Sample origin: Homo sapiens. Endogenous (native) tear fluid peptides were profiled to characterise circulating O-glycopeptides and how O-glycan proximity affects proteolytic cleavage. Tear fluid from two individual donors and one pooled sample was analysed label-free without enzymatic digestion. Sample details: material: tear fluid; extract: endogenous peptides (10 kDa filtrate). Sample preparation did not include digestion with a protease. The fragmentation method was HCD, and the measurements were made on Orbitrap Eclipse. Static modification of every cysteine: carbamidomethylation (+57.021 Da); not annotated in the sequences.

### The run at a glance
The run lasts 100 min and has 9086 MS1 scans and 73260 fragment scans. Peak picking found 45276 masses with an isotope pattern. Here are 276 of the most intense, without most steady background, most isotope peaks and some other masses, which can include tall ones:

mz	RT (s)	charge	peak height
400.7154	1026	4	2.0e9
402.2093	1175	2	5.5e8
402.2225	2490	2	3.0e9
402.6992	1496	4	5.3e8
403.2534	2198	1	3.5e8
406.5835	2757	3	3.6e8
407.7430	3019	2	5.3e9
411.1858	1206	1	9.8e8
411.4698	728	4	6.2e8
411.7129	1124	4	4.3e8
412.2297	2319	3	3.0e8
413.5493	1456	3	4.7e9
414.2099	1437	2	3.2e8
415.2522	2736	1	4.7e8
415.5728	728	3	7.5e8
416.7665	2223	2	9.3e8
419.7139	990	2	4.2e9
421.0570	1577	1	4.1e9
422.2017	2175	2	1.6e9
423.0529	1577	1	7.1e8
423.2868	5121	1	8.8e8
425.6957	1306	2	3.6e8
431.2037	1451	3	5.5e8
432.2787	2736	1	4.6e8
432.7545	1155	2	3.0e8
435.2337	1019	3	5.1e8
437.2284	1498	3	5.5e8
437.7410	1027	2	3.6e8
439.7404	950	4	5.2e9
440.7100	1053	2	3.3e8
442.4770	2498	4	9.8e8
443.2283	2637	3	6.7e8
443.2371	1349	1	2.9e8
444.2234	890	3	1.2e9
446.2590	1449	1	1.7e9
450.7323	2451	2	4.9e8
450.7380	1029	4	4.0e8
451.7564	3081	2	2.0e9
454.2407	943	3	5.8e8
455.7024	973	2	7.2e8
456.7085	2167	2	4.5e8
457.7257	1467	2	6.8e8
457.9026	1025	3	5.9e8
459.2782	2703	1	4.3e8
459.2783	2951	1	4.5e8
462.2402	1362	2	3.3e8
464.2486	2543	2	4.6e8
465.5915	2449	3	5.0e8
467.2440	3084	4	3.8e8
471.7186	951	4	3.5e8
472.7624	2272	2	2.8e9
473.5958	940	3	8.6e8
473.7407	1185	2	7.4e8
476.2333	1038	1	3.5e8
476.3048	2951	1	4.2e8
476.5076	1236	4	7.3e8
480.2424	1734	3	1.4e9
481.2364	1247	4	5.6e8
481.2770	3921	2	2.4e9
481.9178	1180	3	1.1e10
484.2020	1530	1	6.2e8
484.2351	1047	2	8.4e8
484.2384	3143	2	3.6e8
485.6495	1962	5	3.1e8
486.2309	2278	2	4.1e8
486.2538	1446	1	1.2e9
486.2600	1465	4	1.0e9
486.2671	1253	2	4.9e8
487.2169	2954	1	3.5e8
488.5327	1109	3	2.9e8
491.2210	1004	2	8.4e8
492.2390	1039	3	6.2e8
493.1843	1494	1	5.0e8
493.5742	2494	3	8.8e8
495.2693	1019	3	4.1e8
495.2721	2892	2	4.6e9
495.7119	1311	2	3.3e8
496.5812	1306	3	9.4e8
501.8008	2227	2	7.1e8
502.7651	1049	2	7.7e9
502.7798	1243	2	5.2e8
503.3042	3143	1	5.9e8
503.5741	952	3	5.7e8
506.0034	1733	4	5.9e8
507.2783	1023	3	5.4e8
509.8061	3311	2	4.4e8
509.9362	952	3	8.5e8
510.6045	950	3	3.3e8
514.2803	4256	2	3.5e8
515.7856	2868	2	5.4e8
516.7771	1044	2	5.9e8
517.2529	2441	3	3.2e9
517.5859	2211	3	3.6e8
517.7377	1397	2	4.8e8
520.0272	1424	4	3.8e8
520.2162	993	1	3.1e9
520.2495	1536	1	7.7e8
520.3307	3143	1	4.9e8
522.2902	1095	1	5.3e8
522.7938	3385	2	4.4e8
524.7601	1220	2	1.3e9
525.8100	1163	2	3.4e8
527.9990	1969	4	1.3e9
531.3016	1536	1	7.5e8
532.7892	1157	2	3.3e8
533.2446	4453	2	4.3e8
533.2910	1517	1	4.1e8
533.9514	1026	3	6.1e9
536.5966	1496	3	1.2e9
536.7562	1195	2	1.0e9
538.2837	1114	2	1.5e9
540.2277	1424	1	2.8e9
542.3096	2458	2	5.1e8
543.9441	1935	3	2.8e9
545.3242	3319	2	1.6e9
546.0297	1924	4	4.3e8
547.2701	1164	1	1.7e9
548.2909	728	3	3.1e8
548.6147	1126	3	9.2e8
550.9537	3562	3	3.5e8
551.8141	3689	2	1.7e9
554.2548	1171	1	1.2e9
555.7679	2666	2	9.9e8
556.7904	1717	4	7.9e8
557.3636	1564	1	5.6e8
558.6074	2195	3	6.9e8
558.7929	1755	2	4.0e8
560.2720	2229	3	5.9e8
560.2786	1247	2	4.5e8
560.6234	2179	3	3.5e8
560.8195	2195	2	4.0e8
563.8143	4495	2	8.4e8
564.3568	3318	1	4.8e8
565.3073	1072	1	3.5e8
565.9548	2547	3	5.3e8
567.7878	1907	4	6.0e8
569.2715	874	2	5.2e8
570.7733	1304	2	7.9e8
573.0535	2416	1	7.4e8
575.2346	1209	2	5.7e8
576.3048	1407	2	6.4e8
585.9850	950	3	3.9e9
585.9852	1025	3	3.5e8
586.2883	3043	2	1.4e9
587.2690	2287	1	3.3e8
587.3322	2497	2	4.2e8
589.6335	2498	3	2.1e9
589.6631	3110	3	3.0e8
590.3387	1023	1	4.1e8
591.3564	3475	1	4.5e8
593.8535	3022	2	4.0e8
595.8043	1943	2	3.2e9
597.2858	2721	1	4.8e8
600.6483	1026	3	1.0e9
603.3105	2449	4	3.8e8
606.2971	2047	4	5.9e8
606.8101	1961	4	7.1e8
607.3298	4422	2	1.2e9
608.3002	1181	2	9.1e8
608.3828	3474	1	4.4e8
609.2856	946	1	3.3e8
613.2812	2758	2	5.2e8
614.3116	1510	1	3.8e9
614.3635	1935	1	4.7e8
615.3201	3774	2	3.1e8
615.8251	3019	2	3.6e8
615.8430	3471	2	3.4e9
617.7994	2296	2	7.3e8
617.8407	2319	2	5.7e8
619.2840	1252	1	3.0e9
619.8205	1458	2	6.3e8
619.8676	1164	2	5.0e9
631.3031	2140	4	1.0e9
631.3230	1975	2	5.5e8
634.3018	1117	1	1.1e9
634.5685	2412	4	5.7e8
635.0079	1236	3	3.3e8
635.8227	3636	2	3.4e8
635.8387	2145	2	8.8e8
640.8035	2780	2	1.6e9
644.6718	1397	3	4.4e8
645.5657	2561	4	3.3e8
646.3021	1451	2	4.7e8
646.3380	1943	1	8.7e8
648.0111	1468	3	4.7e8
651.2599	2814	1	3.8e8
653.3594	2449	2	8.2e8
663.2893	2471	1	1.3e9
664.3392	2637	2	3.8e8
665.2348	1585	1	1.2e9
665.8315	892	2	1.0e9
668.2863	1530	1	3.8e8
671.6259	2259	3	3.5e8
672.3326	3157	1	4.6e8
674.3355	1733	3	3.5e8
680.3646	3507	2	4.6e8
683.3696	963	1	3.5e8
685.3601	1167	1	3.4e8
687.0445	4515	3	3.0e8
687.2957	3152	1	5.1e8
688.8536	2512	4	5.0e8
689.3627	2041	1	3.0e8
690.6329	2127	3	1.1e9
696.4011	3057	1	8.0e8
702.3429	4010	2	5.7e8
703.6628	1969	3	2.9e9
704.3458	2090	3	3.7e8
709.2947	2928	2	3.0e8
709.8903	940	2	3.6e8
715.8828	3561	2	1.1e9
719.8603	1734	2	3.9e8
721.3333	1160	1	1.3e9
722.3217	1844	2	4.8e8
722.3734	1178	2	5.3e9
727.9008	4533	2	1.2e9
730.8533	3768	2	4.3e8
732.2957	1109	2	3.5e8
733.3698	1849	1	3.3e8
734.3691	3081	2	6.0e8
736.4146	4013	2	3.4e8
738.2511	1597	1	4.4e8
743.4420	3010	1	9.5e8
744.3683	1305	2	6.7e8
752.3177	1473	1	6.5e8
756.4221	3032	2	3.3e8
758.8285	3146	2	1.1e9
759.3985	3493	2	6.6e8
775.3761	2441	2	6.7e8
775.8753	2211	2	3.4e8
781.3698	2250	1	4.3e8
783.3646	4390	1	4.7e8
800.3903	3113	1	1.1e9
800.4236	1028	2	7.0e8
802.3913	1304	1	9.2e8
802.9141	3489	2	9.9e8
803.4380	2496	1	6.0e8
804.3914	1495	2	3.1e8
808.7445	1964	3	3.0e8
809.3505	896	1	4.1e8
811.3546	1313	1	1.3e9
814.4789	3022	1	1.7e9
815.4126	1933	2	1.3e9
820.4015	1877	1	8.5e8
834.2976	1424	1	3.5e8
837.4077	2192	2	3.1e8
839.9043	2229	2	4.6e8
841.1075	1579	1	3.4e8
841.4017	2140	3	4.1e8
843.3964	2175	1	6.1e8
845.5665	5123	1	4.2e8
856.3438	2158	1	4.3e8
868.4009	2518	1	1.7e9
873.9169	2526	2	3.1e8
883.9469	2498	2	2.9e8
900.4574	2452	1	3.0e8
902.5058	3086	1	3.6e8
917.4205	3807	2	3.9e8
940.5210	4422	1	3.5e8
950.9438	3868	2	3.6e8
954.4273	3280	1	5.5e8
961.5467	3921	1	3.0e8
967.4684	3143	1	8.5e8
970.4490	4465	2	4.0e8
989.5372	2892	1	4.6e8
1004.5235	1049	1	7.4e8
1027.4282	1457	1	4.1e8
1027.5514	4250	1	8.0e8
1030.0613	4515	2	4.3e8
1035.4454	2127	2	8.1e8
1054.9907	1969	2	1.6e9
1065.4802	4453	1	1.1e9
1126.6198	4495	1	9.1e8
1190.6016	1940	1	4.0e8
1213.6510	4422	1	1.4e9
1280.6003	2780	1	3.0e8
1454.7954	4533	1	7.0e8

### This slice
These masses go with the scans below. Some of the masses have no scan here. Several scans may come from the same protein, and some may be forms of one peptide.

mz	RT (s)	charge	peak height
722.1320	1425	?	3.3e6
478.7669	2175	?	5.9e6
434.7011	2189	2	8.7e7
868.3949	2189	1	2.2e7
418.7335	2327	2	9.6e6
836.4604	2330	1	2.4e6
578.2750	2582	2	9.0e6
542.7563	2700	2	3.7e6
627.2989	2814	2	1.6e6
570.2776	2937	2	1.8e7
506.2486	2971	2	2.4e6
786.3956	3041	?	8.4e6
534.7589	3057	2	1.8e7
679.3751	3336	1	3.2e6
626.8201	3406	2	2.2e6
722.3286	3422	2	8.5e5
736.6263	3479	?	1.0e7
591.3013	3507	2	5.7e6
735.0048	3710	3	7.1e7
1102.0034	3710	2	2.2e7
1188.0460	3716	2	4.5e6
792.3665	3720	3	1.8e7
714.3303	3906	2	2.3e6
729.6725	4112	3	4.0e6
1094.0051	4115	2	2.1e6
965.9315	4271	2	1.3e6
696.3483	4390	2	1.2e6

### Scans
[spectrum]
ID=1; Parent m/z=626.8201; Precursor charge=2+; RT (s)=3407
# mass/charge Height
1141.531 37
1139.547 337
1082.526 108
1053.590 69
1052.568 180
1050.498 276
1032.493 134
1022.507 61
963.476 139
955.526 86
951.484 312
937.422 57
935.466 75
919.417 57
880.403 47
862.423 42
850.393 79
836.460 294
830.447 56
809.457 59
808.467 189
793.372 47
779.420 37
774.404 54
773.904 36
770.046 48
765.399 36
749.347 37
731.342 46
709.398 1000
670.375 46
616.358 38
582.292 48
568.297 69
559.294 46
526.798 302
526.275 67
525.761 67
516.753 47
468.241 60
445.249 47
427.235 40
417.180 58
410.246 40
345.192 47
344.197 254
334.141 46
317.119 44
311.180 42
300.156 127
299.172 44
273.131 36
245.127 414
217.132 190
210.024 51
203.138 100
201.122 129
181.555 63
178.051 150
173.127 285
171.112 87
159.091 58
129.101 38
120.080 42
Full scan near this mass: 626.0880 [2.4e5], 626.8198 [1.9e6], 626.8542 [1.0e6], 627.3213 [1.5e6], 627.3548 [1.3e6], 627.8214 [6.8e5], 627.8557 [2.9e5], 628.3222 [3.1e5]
Possible sequences:
1. LGMDGYRGISLA, confident, 99%
Explained peaks: b2+ at 171.112; y2+ at 203.138; b4+ at 417.180; b10-H2O++ at 516.753; b10++ at 525.761; b11++ at 582.292; b7+ at 793.372; y8+ at 836.460; b8+ at 850.393; y9+ at 951.484; b9+ at 963.476; a10+ at 1022.507; b10-H2O+ at 1032.493; b10+ at 1050.498; y10+ at 1082.526; y11+ at 1139.547
Probable second peptide in the scan: SLPFVPGRVPPS (2+), giving b2+ at 201.122; y3+ at 300.156; y7+ at 709.398; y8+ at 808.467; y9+ at 955.526

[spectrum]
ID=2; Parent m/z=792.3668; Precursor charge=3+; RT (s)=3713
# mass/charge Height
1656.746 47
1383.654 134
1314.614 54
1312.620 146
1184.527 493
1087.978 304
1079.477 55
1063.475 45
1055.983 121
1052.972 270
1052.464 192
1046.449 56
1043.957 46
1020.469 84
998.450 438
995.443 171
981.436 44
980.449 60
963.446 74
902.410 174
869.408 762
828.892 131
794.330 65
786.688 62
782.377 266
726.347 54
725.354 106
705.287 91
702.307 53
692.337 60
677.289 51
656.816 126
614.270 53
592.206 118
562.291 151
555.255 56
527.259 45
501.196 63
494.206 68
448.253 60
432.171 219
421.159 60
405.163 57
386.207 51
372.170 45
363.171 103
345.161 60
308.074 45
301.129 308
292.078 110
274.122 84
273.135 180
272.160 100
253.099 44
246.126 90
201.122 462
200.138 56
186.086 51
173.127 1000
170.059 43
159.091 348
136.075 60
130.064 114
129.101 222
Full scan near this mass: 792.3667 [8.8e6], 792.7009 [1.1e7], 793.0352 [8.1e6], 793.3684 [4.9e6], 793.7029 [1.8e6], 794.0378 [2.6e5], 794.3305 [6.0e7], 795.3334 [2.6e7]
Possible sequences:
1. SLANWM(+15.99)CLAKWESGYNTRAT, confident, 99%
Explained peaks: immonium Y at 136.075; immonium W at 159.091; a2+ at 173.127; internal AN at 186.086; internal AK at 200.138; b2+ at 201.122; internal CL-CO at 246.126; b3+ at 272.160; y5-NH3++ at 273.135; internal CL at 274.122; internal NW at 301.129; internal M(+15.99)C at 308.074; internal CLA at 345.161; b4+ at 386.207; internal M(+15.99)CL at 421.159; y4+ at 448.253; b5-NH3+ at 555.255; y5+ at 562.291; y11++ at 656.816; y12++ at 692.337; y6+ at 725.354; y7+ at 782.377; precursor-NH3+++ at 786.688; y14++ at 828.892; y8+ at 869.408; y15++ at 902.410; y16-CH4SO++ at 963.446; y9-H2O+ at 980.449; y9-NH3+ at 981.436; y16++ at 995.443; y9+ at 998.450; y17-CH4SO++ at 1020.469; y17-NH3++ at 1043.957; b9-NH3+ at 1046.449; y17++ at 1052.464; y17++ isotope at 1052.972; y18-CH4SO++ at 1055.983; b9+ at 1063.475; y18-NH3++ at 1079.477; y18++ at 1087.978; y10+ at 1184.527; y11+ at 1312.620; y12+ at 1383.654

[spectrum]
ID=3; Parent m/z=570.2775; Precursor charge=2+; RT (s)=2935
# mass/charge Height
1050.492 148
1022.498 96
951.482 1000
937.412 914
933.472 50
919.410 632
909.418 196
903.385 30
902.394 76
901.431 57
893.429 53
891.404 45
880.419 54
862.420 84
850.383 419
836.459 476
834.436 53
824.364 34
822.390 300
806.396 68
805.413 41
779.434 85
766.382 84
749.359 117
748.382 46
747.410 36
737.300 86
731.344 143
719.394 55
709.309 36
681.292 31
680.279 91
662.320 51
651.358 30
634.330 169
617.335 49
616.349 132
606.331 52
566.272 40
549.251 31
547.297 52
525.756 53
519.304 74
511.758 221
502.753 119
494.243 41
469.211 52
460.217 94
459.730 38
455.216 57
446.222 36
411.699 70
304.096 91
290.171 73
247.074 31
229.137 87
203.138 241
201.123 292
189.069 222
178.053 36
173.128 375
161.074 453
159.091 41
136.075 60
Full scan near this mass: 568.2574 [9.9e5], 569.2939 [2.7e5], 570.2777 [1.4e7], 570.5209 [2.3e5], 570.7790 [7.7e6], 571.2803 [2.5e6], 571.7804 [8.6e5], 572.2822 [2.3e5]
Compared with scan 1, this peptide measures about 113.09 Da lighter. The peaks in common include that scan's y2+, y8+ and y9+. Moved by the same mass: scan 1's b4+ to 304.096 (b3+ here), b7+ to 680.279 (b6+ here), b8+ to 737.300 (b7+ here), b9+ to 850.383 (b8+ here), b10+ to 937.412 (b9+ here).
Possible sequences:
1. GMDGYRGISLA, confident, 99%
Explained peaks: immonium Y at 136.075; a2+ at 161.074; internal IS-CO at 173.128; b2+ at 189.069; internal IS at 201.123; y2+ at 203.138; internal MD at 247.074; y3+ at 290.171; b3+ at 304.096; b9++ at 469.211; b10++ at 525.756; b6+ at 680.279; a7+ at 709.309; b7+ at 737.300; y7+ at 779.434; a8+ at 822.390; y8+ at 836.459; b8+ at 850.383; a9+ at 909.418; b9-H2O+ at 919.410; y9-H2O+ at 933.472; b9+ at 937.412; y9+ at 951.482; a10+ at 1022.498; b10+ at 1050.492

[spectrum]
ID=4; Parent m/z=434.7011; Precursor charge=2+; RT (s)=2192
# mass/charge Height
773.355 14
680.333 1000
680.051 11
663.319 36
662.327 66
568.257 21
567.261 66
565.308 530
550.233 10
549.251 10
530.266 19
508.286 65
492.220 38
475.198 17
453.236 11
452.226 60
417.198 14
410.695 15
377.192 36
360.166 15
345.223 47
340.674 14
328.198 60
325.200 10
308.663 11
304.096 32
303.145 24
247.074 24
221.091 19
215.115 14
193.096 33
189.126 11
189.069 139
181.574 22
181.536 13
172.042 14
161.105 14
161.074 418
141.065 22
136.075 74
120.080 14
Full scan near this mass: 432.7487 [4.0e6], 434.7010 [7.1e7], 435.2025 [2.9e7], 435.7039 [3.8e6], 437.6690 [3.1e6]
Compared with scan 3, this peptide measures about 271.15 Da lighter. Recurring here: that scan's b2+ and b3+. Moved by the same mass: scan 3's y7+ to 508.286 (y4+ here), y8+ to 565.308 (y5+ here), y9+ to 680.333 (y6+ here).
Possible sequences:
1. GMDGYRGI, confident, 99%
Explained peaks: immonium Y at 136.075; a2+ at 161.074; b2+ at 189.069; internal GY-CO at 193.096; internal GY at 221.091; internal MD at 247.074; b3+ at 304.096; y3-NH3+ at 328.198; y6++ at 340.674; y3+ at 345.223; internal GYR at 377.192; internal DGYR at 492.220; y4+ at 508.286; y5+ at 565.308; y6-H2O+ at 662.327; y6+ at 680.333

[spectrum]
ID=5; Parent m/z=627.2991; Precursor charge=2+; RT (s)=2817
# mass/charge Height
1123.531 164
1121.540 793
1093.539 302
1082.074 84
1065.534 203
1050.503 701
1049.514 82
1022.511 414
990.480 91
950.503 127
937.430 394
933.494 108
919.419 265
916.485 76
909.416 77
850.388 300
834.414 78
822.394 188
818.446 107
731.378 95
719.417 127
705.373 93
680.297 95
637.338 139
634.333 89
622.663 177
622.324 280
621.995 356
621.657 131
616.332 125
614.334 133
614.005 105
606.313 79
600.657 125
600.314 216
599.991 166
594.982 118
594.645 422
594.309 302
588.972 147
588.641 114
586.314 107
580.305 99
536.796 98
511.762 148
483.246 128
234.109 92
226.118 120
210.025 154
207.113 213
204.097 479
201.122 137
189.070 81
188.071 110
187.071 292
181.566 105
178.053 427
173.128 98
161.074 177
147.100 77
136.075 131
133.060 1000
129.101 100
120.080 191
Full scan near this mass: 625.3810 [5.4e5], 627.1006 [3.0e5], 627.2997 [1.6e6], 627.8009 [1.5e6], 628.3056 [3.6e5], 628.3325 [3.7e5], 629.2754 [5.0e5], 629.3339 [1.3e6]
Against scan 3, the neutral mass is about 114.04 Da heavier. The peaks in common include scan 3's b2+, b8+, b9+ and b10+. Shifted by that mass: scan 3's y8+ to 950.503 (y9+ here), y9+ to 1065.534 (y10+ here).
Possible sequences:
1. GMDGYRGISLAN, confident, 99%
Explained peaks: y1+ at 133.060; immonium Y at 136.075; a2+ at 161.074; y2-NH3+ at 187.071; b2+ at 189.070; y2+ at 204.097; a8+ at 822.394; b8+ at 850.388; b9-H2O+ at 919.419; b9+ at 937.430; y9+ at 950.503; a10+ at 1022.511; b10+ at 1050.503; y10+ at 1065.534; a11+ at 1093.539; b11+ at 1121.540

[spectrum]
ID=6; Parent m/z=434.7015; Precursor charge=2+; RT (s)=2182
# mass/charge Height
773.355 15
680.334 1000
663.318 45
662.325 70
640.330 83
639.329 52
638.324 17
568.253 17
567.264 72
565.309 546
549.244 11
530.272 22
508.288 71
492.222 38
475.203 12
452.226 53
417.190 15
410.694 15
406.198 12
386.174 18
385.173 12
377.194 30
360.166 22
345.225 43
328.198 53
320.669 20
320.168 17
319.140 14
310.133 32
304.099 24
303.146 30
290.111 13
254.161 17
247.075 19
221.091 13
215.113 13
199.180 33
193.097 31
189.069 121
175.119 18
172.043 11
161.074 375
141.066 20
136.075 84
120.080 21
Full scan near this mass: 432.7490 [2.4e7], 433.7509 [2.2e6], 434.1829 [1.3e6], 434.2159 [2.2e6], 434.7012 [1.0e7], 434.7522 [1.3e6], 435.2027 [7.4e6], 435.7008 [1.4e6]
The same precursor as scan 4 and at about the same time. Recurring here: that scan's b2+, b3+, y3+, y4+, y5+ and y6+.
Possible sequences:
1. GMDGYRGI, confident, 99%
Explained peaks: immonium Y at 136.075; a2+ at 161.074; b2+ at 189.069; internal GY-CO at 193.097; internal GY at 221.091; internal MD at 247.075; b3+ at 304.099; y3-NH3+ at 328.198; y3+ at 345.225; internal GYR at 377.194; y7++ at 406.198; internal DGYR at 492.222; y4+ at 508.288; y5+ at 565.309; y6-H2O+ at 662.325; y6-NH3+ at 663.318; y6+ at 680.334

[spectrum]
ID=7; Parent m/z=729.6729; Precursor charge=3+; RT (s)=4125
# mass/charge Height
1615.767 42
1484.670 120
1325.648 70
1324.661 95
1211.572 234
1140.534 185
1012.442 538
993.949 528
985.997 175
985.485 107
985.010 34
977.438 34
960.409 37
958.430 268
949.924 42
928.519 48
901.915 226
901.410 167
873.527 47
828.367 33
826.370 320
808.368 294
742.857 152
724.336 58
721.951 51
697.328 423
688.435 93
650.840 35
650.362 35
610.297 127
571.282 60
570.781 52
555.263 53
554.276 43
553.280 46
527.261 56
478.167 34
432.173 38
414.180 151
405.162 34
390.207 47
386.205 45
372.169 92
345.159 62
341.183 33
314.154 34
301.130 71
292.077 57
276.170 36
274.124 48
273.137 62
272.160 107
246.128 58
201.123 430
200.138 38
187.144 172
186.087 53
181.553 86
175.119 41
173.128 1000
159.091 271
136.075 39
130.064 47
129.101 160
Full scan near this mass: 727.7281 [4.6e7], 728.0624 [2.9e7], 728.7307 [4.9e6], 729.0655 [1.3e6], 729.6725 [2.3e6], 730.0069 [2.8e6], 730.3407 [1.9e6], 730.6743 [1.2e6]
Against scan 2, this peptide measures about 188.08 Da lighter. Recurring here: that scan's b2+, b3+ and b4+. Shifted by that mass, divided by the ion's charge: scan 2's y15++ to 808.368 (y13++ here), y16++ to 901.410 (y14++ here), y17++ to 958.430 (y15++ here), y18++ to 993.949 (y16++ here).
Possible sequences:
1. SLANWMCLAKWESGYNTR, confident, 99%
Explained peaks: immonium Y at 136.075; immonium W at 159.091; a2+ at 173.128; y1+ at 175.119; internal AN at 186.087; internal AK at 200.138; b2+ at 201.123; internal CL-CO at 246.128; b3+ at 272.160; internal NW-CO at 273.137; internal CL at 274.124; y2+ at 276.170; internal MC at 292.077; internal NW at 301.130; internal CLA at 345.159; internal ANW at 372.169; b4+ at 386.205; y3+ at 390.207; internal MCL at 405.162; internal NWM at 432.173; y4+ at 553.280; b5-H2O+ at 554.276; b5-NH3+ at 555.263; y9++ at 570.781; y9++ isotope at 571.282; y5+ at 610.297; y6+ at 697.328; y12++ at 742.857; y13++ at 808.368; y7+ at 826.370; y14++ at 901.410; y14++ isotope at 901.915; y15-NH3++ at 949.924; y15++ at 958.430; y16++ at 993.949; y8+ at 1012.442; y9+ at 1140.534; y10+ at 1211.572; y11+ at 1324.661; y12+ at 1484.670; y13+ at 1615.767

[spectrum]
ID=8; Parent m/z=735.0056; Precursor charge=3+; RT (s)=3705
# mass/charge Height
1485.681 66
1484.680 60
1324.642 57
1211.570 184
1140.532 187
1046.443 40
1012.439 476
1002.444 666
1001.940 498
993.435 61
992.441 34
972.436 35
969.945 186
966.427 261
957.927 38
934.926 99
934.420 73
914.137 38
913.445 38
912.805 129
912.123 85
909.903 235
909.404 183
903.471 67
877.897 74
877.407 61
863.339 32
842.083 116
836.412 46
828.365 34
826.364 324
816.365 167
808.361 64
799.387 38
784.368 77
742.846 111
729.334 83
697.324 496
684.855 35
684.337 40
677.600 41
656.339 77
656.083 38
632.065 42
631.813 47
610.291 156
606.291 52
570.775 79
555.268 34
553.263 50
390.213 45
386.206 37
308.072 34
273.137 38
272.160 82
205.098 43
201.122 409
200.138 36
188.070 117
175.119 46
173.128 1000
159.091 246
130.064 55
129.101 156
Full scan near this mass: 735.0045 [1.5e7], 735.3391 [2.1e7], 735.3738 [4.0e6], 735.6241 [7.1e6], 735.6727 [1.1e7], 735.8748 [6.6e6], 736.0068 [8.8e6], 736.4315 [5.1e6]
Compared with scan 7, the neutral mass is about 16.00 Da heavier. Recurring here: scan 7's y7+, y8+, y9+, y9++, y10+, y11+, y12+ and y12++. Moved by the same mass, divided by the ion's charge: scan 7's y13++ to 816.365, y14++ to 909.404, y15++ to 966.427, y16++ to 1001.940.
Possible sequences:
1. SLANWM(+15.99)CLAKWESGYNTR, confident, 99%
Explained peaks: immonium W at 159.091; a2+ at 173.128; y1+ at 175.119; internal AK at 200.138; b2+ at 201.122; b3+ at 272.160; internal M(+15.99)C at 308.072; b4+ at 386.206; y3+ at 390.213; y4+ at 553.263; y9++ at 570.775; y10++ at 606.291; y5+ at 610.291; y6+ at 697.324; precursor-NH3+++ at 729.334; y12++ at 742.846; y13-CH4SO++ at 784.368; y7-H2O+ at 808.361; y13++ at 816.365; y7+ at 826.364; y14-CH4SO++ at 877.407; y14++ at 909.404; y14++ isotope at 909.903; y15-CH4SO++ at 934.420; y15-CH4SO++ isotope at 934.926; y15-NH3++ at 957.927; y15++ at 966.427; y16-CH4SO++ at 969.945; b8+ at 992.441; y16-NH3++ at 993.435; y16++ at 1001.940; y16++ isotope at 1002.444; y8+ at 1012.439; b9-NH3+ at 1046.443; y9+ at 1140.532; y10+ at 1211.570; y11+ at 1324.642; y12+ at 1484.680; y12+ isotope at 1485.681

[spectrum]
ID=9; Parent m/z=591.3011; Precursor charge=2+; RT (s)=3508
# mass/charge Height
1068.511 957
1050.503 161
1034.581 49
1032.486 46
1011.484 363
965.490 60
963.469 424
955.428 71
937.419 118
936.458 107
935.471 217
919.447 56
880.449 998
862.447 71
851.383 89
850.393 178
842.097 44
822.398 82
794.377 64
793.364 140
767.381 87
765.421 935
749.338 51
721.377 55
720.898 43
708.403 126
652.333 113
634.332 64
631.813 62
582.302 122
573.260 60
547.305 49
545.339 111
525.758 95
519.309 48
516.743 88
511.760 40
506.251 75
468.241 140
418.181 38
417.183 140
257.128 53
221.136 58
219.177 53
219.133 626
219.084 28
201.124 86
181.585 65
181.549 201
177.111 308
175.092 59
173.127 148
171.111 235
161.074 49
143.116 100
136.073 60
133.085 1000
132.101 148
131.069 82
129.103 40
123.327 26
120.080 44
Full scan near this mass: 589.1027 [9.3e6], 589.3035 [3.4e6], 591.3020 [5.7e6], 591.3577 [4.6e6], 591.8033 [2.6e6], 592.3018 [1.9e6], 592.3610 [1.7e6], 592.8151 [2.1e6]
Relative to scan 1, the neutral mass is about 71.04 Da lighter. Recurring here: scan 1's b2+, b4+, b7+, b8+, b9+, b10+ and b10++. Moved by the same mass: scan 1's y2+ to 132.101 (y1+ here), y8+ to 765.421 (y7+ here), y9+ to 880.449 (y8+ here), y10+ to 1011.484 (y9+ here), y11+ to 1068.511 (y10+ here).
Possible sequences:
1. LGMDGYRGISL, confident, 99%
Explained peaks: y1+ at 132.101; immonium Y at 136.073; a2+ at 143.116; b2+ at 171.111; y2-H2O+ at 201.124; y2+ at 219.133; b4+ at 417.183; y9++ at 506.251; b10-H2O++ at 516.743; b10++ at 525.758; y5+ at 545.339; precursor-H2O++ at 582.302; y6+ at 708.403; y7+ at 765.421; b7+ at 793.364; b8+ at 850.393; y8-H2O+ at 862.447; y8+ at 880.449; a9+ at 935.471; b9+ at 963.469; y9+ at 1011.484; b10-H2O+ at 1032.486; b10+ at 1050.503; y10+ at 1068.511

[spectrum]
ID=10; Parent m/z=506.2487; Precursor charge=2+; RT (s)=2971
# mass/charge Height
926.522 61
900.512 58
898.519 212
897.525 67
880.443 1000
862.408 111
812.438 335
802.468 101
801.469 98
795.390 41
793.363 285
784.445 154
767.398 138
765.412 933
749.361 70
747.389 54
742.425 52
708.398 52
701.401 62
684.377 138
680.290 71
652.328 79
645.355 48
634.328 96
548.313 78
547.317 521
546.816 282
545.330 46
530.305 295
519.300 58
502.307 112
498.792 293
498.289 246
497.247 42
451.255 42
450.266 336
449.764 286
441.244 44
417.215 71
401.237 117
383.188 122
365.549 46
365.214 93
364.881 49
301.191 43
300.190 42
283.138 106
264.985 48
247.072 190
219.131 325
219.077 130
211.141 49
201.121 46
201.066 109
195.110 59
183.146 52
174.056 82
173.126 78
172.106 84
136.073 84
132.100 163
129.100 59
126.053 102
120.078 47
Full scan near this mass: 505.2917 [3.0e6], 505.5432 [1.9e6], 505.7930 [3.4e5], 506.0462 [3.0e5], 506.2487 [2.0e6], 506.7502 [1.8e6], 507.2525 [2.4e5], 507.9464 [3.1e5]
Relative to scan 9, the neutral mass is about 170.10 Da lighter. Recurring here: that scan's y1+, y2+, y5+, y6+, y7+ and y8+. Moved by the same mass: scan 9's b4+ to 247.072 (b2+ here), b8+ to 680.290 (b6+ here), b9+ to 793.363 (b7+ here).
Possible sequences:
1. MDGYRGISL, confident, 99%
Explained peaks: y1+ at 132.100; immonium Y at 136.073; y2-H2O+ at 201.121; a2+ at 219.077; y2+ at 219.131; b2+ at 247.072; precursor-H2O++ at 497.247; y5+ at 545.330; b6+ at 680.290; y6+ at 708.398; y7+ at 765.412; b7+ at 793.363; y8+ at 880.443
Probable second peptide in the scan: RPYLPGQLPPPPLYRPR (4+), giving b4+ at 530.305; b6+ at 684.377; y6+ at 801.469; y7+ at 898.519

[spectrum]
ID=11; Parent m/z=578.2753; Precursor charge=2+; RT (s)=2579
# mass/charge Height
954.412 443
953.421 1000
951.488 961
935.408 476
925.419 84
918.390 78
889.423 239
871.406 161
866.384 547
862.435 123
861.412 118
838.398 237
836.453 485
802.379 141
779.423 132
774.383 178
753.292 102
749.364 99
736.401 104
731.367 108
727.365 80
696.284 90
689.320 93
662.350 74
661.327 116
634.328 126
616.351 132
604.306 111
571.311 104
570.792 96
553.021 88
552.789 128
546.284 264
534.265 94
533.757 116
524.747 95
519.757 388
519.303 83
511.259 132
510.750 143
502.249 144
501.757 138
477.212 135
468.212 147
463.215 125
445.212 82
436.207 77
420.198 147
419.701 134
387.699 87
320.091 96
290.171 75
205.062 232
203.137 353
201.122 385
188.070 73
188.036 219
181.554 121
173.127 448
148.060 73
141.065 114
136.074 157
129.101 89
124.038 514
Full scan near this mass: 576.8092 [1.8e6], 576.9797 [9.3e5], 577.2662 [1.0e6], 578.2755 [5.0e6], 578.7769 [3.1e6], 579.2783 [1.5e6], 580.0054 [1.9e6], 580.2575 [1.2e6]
Compared with scan 3, the neutral mass is about 16.00 Da heavier. Recurring here: scan 3's y2+, y3+, y8+ and y9+. Moved by the same mass: that scan's b2+ to 205.062, b3+ to 320.091, b6+ to 696.284, b7+ to 753.292, b8+ to 866.384.
Possible sequences:
1. GM(+15.99)DGYRGISLA, confident, 99%
Explained peaks: immonium Y at 136.074; b2-CH4SO+ at 141.065; internal IS-CO at 173.127; internal IS at 201.122; y2+ at 203.137; b2+ at 205.062; y3+ at 290.171; b3+ at 320.091; b9-H2O++ at 468.212; b9++ at 477.212; b10-H2O++ at 524.747; b10++ at 533.757; b6+ at 696.284; b7+ at 753.292; b8-CH4SO+ at 802.379; y8+ at 836.453; b8+ at 866.384; a9+ at 925.419; b9-H2O+ at 935.408; y9+ at 951.488; b9+ at 953.421

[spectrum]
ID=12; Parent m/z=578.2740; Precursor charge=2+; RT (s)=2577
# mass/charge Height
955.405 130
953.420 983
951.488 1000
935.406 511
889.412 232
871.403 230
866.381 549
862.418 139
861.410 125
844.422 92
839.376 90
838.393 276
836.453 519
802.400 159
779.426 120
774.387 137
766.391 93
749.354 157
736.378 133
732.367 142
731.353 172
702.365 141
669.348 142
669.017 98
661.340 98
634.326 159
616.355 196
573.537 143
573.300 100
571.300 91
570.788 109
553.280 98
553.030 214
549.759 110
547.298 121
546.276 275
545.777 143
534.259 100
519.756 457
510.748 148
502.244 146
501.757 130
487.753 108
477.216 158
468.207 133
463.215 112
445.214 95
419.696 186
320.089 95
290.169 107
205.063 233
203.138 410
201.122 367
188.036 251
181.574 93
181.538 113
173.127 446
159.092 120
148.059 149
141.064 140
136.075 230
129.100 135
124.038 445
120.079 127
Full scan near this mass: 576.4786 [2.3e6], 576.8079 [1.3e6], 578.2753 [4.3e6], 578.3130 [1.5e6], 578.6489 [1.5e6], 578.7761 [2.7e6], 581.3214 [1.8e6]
Same precursor as scan 11 and at about the same time. The peaks in common include scan 11's b3+, b8+, b9+, b9++, y2+, y3+, y8+ and y9+.
Possible sequences:
1. GM(+15.99)DGYRGISLA, confident, 99%
Explained peaks: immonium Y at 136.075; b2-CH4SO+ at 141.064; y2+ at 203.138; b2+ at 205.063; y3+ at 290.169; b3+ at 320.089; b9-H2O++ at 468.207; b9++ at 477.216; precursor-CH4SO++ at 546.276; y10++ at 549.759; y7+ at 779.426; y8+ at 836.453; b8+ at 866.381; b9-CH4SO+ at 889.412; b9-H2O+ at 935.406; y9+ at 951.488; b9+ at 953.420

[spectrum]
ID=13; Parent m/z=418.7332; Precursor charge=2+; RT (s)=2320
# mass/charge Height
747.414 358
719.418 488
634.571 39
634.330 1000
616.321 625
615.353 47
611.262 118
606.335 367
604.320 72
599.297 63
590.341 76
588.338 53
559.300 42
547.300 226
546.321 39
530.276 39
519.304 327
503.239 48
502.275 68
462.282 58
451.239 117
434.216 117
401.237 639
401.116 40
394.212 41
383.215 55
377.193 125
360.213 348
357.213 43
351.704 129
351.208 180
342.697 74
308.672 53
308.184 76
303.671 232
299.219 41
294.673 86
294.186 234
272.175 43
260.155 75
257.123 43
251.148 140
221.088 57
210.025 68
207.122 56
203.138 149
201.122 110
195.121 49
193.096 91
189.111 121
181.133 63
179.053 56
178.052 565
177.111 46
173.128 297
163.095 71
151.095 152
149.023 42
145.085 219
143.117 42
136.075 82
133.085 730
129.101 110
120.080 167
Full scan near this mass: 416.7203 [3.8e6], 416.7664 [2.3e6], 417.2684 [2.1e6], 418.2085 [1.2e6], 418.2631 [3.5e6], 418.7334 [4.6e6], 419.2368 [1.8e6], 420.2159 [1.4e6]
Against scan 3, the neutral mass is about 303.09 Da lighter. The peaks in common include that scan's y2+. Shifted by that mass: scan 3's b6+ to 377.193 (b3+ here), b7+ to 434.216 (b4+ here), b8+ to 547.300 (b5+ here), b9+ to 634.330 (b6+ here), b10+ to 747.414 (b7+ here).
Possible sequences:
1. GYRGISLA, fairly confident, 95%
Explained peaks: immonium Y at 136.075; a2+ at 193.096; y2+ at 203.138; b2+ at 221.088; b3+ at 377.193; b4+ at 434.216; a5+ at 519.304; b5-NH3+ at 530.276; b5+ at 547.300; a6+ at 606.335; b6-H2O+ at 616.321; b6+ at 634.330; a7+ at 719.418; b7+ at 747.414

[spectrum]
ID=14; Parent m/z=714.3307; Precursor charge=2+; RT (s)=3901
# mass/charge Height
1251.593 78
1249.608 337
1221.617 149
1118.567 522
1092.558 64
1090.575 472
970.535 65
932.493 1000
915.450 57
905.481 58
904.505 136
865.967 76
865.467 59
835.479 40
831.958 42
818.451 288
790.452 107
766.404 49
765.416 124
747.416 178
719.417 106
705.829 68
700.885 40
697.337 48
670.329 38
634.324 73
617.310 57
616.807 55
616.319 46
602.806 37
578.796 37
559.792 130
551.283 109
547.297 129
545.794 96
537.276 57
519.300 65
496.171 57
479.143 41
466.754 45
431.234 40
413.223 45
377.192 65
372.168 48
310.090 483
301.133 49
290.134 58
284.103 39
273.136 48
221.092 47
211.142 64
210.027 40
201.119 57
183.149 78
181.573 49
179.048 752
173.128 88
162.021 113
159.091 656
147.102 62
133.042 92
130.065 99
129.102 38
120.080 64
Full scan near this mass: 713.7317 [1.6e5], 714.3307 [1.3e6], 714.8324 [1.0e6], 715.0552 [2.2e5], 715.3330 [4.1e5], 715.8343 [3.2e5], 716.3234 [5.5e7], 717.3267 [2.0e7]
Against scan 13, the neutral mass is about 591.19 Da heavier. Shared peaks include that scan's b2+, b3+, b5+, b6+ and b7+.
Possible sequences:
1. GYRGISLANWMC, confident, 99%
Explained peaks: immonium C(cam) at 133.042; immonium W at 159.091; y1+ at 179.048; b2+ at 221.092; y2+ at 310.090; internal ANW at 372.168; b3+ at 377.192; b9++ at 466.754; y3+ at 496.171; a5+ at 519.300; b5+ at 547.297; b10-NH3++ at 551.283; b10++ at 559.792; b6-H2O+ at 616.319; b11-NH3++ at 616.807; b6-NH3+ at 617.310; b6+ at 634.324; precursor-NH3++ at 705.829; a7+ at 719.417; b7+ at 747.416; a8+ at 790.452; b8+ at 818.451; b9-NH3+ at 915.450; b9+ at 932.493; a10+ at 1090.575; b10+ at 1118.567; a11+ at 1221.617; b11+ at 1249.608

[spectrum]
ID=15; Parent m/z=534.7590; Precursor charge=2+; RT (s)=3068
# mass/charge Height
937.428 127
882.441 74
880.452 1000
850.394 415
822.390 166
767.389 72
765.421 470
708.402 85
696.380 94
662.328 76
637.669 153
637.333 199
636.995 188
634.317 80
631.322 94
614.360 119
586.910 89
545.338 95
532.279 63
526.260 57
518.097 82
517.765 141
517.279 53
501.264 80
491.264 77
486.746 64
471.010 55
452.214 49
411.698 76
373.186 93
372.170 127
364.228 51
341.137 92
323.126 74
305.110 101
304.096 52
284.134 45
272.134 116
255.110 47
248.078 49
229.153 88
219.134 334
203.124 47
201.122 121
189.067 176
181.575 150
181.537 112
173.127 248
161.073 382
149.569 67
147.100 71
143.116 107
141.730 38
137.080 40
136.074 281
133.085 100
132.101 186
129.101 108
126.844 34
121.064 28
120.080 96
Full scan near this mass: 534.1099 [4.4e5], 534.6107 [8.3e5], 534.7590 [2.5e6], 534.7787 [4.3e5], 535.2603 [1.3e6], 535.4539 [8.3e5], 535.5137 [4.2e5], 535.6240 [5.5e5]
Against scan 10, the neutral mass is about 57.02 Da heavier. Shared peaks include that scan's y1+, y2+, y5+, y6+, y7+ and y8+. Moved by the same mass: that scan's b2+ to 304.096 (b3+ here), b7+ to 850.394 (b8+ here).
Possible sequences:
1. GMDGYRGISL, confident, 99%
Explained peaks: y1+ at 132.101; immonium Y at 136.074; a2+ at 161.073; b2+ at 189.067; y2-H2O+ at 201.122; y2+ at 219.134; b3+ at 304.096; y5+ at 545.338; y6+ at 708.402; y7+ at 765.421; a8+ at 822.390; b8+ at 850.394; y8+ at 880.452; b9+ at 937.428

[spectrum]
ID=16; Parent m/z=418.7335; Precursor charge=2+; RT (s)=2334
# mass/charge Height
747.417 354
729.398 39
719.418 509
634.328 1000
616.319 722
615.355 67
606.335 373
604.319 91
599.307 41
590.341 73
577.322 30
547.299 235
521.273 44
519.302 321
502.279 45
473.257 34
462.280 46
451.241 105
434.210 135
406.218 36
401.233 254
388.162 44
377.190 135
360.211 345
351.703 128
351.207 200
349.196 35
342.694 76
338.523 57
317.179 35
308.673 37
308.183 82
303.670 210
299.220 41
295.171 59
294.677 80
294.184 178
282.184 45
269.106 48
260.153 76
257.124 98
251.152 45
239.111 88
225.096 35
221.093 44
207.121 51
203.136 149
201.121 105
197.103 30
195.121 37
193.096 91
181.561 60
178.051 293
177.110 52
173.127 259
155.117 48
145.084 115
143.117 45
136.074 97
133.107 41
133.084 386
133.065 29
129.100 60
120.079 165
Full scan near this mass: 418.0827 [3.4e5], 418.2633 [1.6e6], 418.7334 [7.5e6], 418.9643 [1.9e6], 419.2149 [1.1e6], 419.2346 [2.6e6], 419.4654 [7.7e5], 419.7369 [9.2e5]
Same precursor as scan 13 and at about the same time. Recurring here: scan 13's b2+, b3+, b4+, b5+, b6+, b7+ and y2+.
Possible sequences:
1. GYRGISLA, fairly confident, 95%
Explained peaks: immonium Y at 136.074; a2+ at 193.096; y2+ at 203.136; b2+ at 221.093; a3+ at 349.196; b3+ at 377.190; a4+ at 406.218; b4+ at 434.210; a5+ at 519.302; b5+ at 547.299; a6+ at 606.335; b6-H2O+ at 616.319; b6+ at 634.328; a7+ at 719.418; b7-H2O+ at 729.398; b7+ at 747.417

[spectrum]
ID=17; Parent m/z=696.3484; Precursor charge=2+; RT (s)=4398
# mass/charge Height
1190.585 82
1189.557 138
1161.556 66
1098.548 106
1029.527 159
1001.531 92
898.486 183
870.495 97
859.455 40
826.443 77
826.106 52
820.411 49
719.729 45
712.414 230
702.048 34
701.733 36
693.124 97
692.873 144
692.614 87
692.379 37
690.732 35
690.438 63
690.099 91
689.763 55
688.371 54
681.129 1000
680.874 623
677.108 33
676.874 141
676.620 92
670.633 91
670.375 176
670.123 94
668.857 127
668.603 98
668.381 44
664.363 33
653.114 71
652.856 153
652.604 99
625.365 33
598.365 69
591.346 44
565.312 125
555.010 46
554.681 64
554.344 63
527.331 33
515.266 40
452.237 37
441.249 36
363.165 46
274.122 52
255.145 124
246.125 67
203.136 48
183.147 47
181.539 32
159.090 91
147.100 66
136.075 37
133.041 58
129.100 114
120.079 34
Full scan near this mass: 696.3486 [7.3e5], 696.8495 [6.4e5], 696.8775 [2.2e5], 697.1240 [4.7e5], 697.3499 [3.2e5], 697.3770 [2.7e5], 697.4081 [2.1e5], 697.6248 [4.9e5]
Possible sequences:
1. RGISLANWMCLA, confident, 99%
Explained peaks: immonium C(cam) at 133.041; immonium W at 159.090; y2+ at 203.136; y3+ at 363.165; b9++ at 515.266; b5+ at 527.331; b6+ at 598.365; b7+ at 712.414; a8+ at 870.495; b8+ at 898.486; a9+ at 1001.531; b9+ at 1029.527; a10+ at 1161.556; b10+ at 1189.557

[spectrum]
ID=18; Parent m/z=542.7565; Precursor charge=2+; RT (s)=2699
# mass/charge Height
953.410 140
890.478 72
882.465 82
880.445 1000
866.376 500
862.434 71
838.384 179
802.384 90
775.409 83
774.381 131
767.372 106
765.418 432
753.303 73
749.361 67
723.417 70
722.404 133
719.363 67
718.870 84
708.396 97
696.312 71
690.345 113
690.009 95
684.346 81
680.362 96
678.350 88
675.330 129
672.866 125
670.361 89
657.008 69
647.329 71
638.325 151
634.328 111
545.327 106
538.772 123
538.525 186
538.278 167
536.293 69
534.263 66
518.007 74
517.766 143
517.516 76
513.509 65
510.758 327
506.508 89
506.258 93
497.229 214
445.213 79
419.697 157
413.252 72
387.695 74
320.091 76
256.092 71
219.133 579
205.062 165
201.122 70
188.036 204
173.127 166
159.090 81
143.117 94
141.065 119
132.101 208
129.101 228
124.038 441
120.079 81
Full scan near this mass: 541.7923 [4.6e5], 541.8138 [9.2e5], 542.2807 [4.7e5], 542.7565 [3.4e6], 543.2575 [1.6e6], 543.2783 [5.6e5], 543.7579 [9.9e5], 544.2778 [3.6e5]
Compared with scan 15, this peptide measures about 15.99 Da heavier. Shared peaks include that scan's y1+, y2+, y6+, y7+ and y8+. Moved by the same mass: that scan's b2+ to 205.062, b3+ to 320.091, b8+ to 866.376, b9+ to 953.410.
Possible sequences:
1. GM(+15.99)DGYRGISL, confident, 99%
Explained peaks: y1+ at 132.101; b2-CH4SO+ at 141.065; y2-H2O+ at 201.122; b2+ at 205.062; y2+ at 219.133; b3-CH4SO+ at 256.092; b3+ at 320.091; precursor-CH4SO++ at 510.758; y6+ at 708.396; b7+ at 753.303; y7+ at 765.418; a8+ at 838.384; y8-H2O+ at 862.434; b8+ at 866.376; y8+ at 880.445; b9+ at 953.410

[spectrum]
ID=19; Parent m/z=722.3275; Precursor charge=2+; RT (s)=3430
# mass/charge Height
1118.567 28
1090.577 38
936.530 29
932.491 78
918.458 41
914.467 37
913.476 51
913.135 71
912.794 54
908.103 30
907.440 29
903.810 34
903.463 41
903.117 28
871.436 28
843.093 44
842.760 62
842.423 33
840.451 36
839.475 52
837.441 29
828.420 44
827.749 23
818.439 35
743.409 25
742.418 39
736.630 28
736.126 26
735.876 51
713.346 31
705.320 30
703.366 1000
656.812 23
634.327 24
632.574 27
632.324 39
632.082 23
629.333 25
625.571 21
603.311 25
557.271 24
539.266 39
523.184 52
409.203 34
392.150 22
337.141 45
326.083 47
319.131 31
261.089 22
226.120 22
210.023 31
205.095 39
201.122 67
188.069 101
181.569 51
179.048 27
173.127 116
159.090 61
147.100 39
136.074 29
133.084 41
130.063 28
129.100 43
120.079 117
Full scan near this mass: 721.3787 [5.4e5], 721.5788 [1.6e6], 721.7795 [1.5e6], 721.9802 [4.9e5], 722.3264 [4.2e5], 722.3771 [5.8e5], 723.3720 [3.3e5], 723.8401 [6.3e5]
Compared with scan 14, this peptide measures about 15.99 Da heavier. Shared peaks include that scan's b6+, b9+, b10+ and y1+. Moved by the same mass: that scan's y2+ to 326.083.
Possible sequences:
1. GYRGISLANWM(+15.99)C, fairly confident, 90%
Explained peaks: immonium Y at 136.074; immonium W at 159.090; y1+ at 179.048; y2+ at 326.083; b6+ at 634.327; b9+ at 932.491; a10+ at 1090.577; b10+ at 1118.567

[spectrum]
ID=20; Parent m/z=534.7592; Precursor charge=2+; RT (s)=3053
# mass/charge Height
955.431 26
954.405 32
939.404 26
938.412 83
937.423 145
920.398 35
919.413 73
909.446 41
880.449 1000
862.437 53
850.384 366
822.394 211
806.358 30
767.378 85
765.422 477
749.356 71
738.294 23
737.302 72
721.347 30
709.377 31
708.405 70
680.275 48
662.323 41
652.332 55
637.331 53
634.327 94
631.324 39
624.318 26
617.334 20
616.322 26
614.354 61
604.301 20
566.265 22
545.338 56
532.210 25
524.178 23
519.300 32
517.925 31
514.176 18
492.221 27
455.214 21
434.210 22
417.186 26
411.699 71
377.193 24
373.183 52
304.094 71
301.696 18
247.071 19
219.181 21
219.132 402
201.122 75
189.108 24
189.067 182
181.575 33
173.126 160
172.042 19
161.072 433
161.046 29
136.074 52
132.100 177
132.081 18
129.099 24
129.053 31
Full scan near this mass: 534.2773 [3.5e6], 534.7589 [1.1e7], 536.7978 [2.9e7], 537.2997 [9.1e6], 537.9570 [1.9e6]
The same precursor as scan 15 and at about the same time. Shared peaks include that scan's b8+, b9+, y1+, y2+, y5+, y6+, y7+ and y8+.
Possible sequences:
1. GMDGYRGISL, confident, 99%
Explained peaks: y1+ at 132.100; immonium Y at 136.074; a2+ at 161.072; b2+ at 189.067; y2-H2O+ at 201.122; y2+ at 219.132; b3+ at 304.094; internal GYR at 377.193; b8-NH3++ at 417.186; internal GYRG at 434.210; internal DGYR at 492.221; b5+ at 524.178; y5+ at 545.338; b6+ at 680.275; y6+ at 708.405; b7+ at 737.302; y7+ at 765.422; a8+ at 822.394; b8+ at 850.384; y8-H2O+ at 862.437; y8+ at 880.449; b9-H2O+ at 919.413; b9-NH3+ at 920.398; b9+ at 937.423

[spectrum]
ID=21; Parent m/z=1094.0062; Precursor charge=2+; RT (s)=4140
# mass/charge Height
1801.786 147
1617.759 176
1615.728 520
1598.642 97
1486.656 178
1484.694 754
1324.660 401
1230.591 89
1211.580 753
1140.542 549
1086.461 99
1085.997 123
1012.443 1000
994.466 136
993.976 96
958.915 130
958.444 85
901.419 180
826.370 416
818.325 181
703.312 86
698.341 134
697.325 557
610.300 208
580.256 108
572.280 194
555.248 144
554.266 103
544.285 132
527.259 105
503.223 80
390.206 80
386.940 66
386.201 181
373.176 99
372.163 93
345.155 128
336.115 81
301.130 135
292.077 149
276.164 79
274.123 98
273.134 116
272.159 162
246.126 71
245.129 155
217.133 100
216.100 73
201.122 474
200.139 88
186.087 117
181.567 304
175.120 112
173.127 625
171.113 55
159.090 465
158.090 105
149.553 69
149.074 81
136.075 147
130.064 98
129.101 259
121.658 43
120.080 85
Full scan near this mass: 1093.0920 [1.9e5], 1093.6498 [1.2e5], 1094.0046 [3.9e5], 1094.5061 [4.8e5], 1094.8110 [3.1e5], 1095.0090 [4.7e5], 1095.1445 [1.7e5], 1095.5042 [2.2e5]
The same neutral mass as scan 7, at another charge and at about the same time. Shared peaks include that scan's y7+, y8+, y9+, y10+, y11+, y12+, y14++ and y15++.
Possible sequences:
1. SLANWMCLAKWESGYNTR, confident, 99%
Explained peaks: immonium Y at 136.075; y1-NH3+ at 158.090; immonium W at 159.090; a2+ at 173.127; y1+ at 175.120; internal AN at 186.087; internal AK at 200.139; b2+ at 201.122; internal CL-CO at 246.126; b3+ at 272.159; internal NW-CO at 273.134; internal CL at 274.123; y2+ at 276.164; internal MC at 292.077; internal NW at 301.130; internal CLA at 345.155; internal ANW at 372.163; y3-NH3+ at 373.176; b4+ at 386.201; y3+ at 390.206; a5+ at 544.285; b5-H2O+ at 554.266; b5-NH3+ at 555.248; b5+ at 572.280; y5+ at 610.300; y6+ at 697.325; b6+ at 703.312; y7+ at 826.370; y14++ at 901.419; y15++ at 958.444; y8+ at 1012.443; y9+ at 1140.542; y10+ at 1211.580; y11+ at 1324.660; y12+ at 1484.694; y13+ at 1615.728; y14+ at 1801.786

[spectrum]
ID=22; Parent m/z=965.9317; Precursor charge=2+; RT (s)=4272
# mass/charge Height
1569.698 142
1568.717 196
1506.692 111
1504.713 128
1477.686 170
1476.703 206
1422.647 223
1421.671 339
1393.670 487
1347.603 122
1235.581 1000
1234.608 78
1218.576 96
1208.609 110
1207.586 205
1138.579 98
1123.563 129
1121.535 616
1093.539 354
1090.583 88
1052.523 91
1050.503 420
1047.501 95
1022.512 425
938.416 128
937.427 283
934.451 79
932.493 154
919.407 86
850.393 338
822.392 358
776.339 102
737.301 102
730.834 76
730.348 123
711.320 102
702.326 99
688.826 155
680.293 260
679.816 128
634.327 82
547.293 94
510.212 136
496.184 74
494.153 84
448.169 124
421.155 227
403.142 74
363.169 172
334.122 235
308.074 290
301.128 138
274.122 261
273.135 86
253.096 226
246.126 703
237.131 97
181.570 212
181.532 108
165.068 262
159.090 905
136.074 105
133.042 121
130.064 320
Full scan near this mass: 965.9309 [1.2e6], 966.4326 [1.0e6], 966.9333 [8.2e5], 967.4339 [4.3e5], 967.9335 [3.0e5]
Compared with scan 5, the neutral mass is about 677.27 Da heavier. Recurring here: that scan's b8+, b9+, b10+ and b11+.
Possible sequences:
1. GMDGYRGISLANWM(+15.99)CLA, confident, 99%
Explained peaks: immonium C(cam) at 133.042; immonium Y at 136.074; immonium W at 159.090; y3+ at 363.169; internal NWM(+15.99) at 448.169; internal WM(+15.99)C at 494.153; y4+ at 510.212; b6+ at 680.293; b13-H2O++ at 702.326; b7+ at 737.301; b14-NH3++ at 776.339; a8+ at 822.392; b8+ at 850.393; b9-H2O+ at 919.407; b9+ at 937.427; a10+ at 1022.512; b10+ at 1050.503; b11+ at 1121.535; b12-NH3+ at 1218.576; b12+ at 1235.581; a13+ at 1393.670; b13+ at 1421.671; b14-CH4SO+ at 1504.713; b14+ at 1568.717

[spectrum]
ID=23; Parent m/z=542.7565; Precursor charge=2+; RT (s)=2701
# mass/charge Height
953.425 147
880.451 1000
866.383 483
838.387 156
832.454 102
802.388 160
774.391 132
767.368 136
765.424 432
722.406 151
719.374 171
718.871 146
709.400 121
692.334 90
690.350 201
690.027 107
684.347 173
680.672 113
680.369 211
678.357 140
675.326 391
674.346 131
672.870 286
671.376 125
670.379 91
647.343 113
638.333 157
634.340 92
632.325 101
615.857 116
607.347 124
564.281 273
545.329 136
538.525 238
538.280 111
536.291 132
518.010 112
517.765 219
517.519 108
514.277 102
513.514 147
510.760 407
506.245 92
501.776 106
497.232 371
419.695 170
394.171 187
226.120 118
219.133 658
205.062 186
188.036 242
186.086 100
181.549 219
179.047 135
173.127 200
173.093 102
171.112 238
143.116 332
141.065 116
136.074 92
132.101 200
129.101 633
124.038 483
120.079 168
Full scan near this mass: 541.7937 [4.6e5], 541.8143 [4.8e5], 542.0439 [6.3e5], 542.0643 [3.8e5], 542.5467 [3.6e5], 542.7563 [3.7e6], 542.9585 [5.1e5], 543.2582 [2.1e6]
Same precursor as scan 18 and at about the same time. The peaks in common include that scan's b2+, b8+, b9+, y1+, y2+, y7+ and y8+.
Possible sequences:
1. GM(+15.99)DGYRGISL, fairly confident, 90%
Explained peaks: y1+ at 132.101; immonium Y at 136.074; b2-CH4SO+ at 141.065; b2+ at 205.062; y2+ at 219.133; precursor-CH4SO++ at 510.760; y7+ at 765.424; b8-CH4SO+ at 802.388; a8+ at 838.387; b8+ at 866.383; y8+ at 880.451; b9+ at 953.425

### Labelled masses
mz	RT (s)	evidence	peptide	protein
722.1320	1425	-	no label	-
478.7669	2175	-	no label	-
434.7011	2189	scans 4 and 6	GMDGYRGI	LYZ
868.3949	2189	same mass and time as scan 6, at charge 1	GMDGYRGI	LYZ
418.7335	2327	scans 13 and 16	GYRGISLA	LYZ
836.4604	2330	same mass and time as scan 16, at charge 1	GYRGISLA	LYZ
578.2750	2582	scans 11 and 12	GM(+15.99)DGYRGISLA	LYZ
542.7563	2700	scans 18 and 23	GM(+15.99)DGYRGISL	LYZ
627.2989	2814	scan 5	GMDGYRGISLAN	LYZ
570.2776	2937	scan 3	GMDGYRGISLA	LYZ
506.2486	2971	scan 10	MDGYRGISL	LYZ
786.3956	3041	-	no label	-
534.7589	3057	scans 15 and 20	GMDGYRGISL	LYZ
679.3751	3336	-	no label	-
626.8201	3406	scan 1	LGMDGYRGISLA	LYZ
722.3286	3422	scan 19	GYRGISLANWM(+15.99)C	LYZ
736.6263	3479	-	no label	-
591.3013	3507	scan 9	LGMDGYRGISL	LYZ
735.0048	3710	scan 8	SLANWM(+15.99)CLAKWESGYNTR	LYZ
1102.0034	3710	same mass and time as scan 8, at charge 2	SLANWM(+15.99)CLAKWESGYNTR	LYZ
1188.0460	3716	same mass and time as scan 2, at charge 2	SLANWM(+15.99)CLAKWESGYNTRAT	LYZ
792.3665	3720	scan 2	SLANWM(+15.99)CLAKWESGYNTRAT	LYZ
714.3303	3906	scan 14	GYRGISLANWMC	LYZ
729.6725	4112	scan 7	SLANWMCLAKWESGYNTR	LYZ
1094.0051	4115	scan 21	SLANWMCLAKWESGYNTR	LYZ
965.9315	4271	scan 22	GMDGYRGISLANWM(+15.99)CLA	LYZ
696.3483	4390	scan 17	RGISLANWMCLA	LYZ

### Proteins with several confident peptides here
- Scans 1, 2, 3, 4, 5, 6, 7, 8, 9, 10, 11, 12, 13, 14, 15, 16, 17, 18, 19, 20, 21, 22 and 23: 13 peptides of Lysozyme C (LYZ, P61626). These scans cover residues 33-61 of its 148 residues.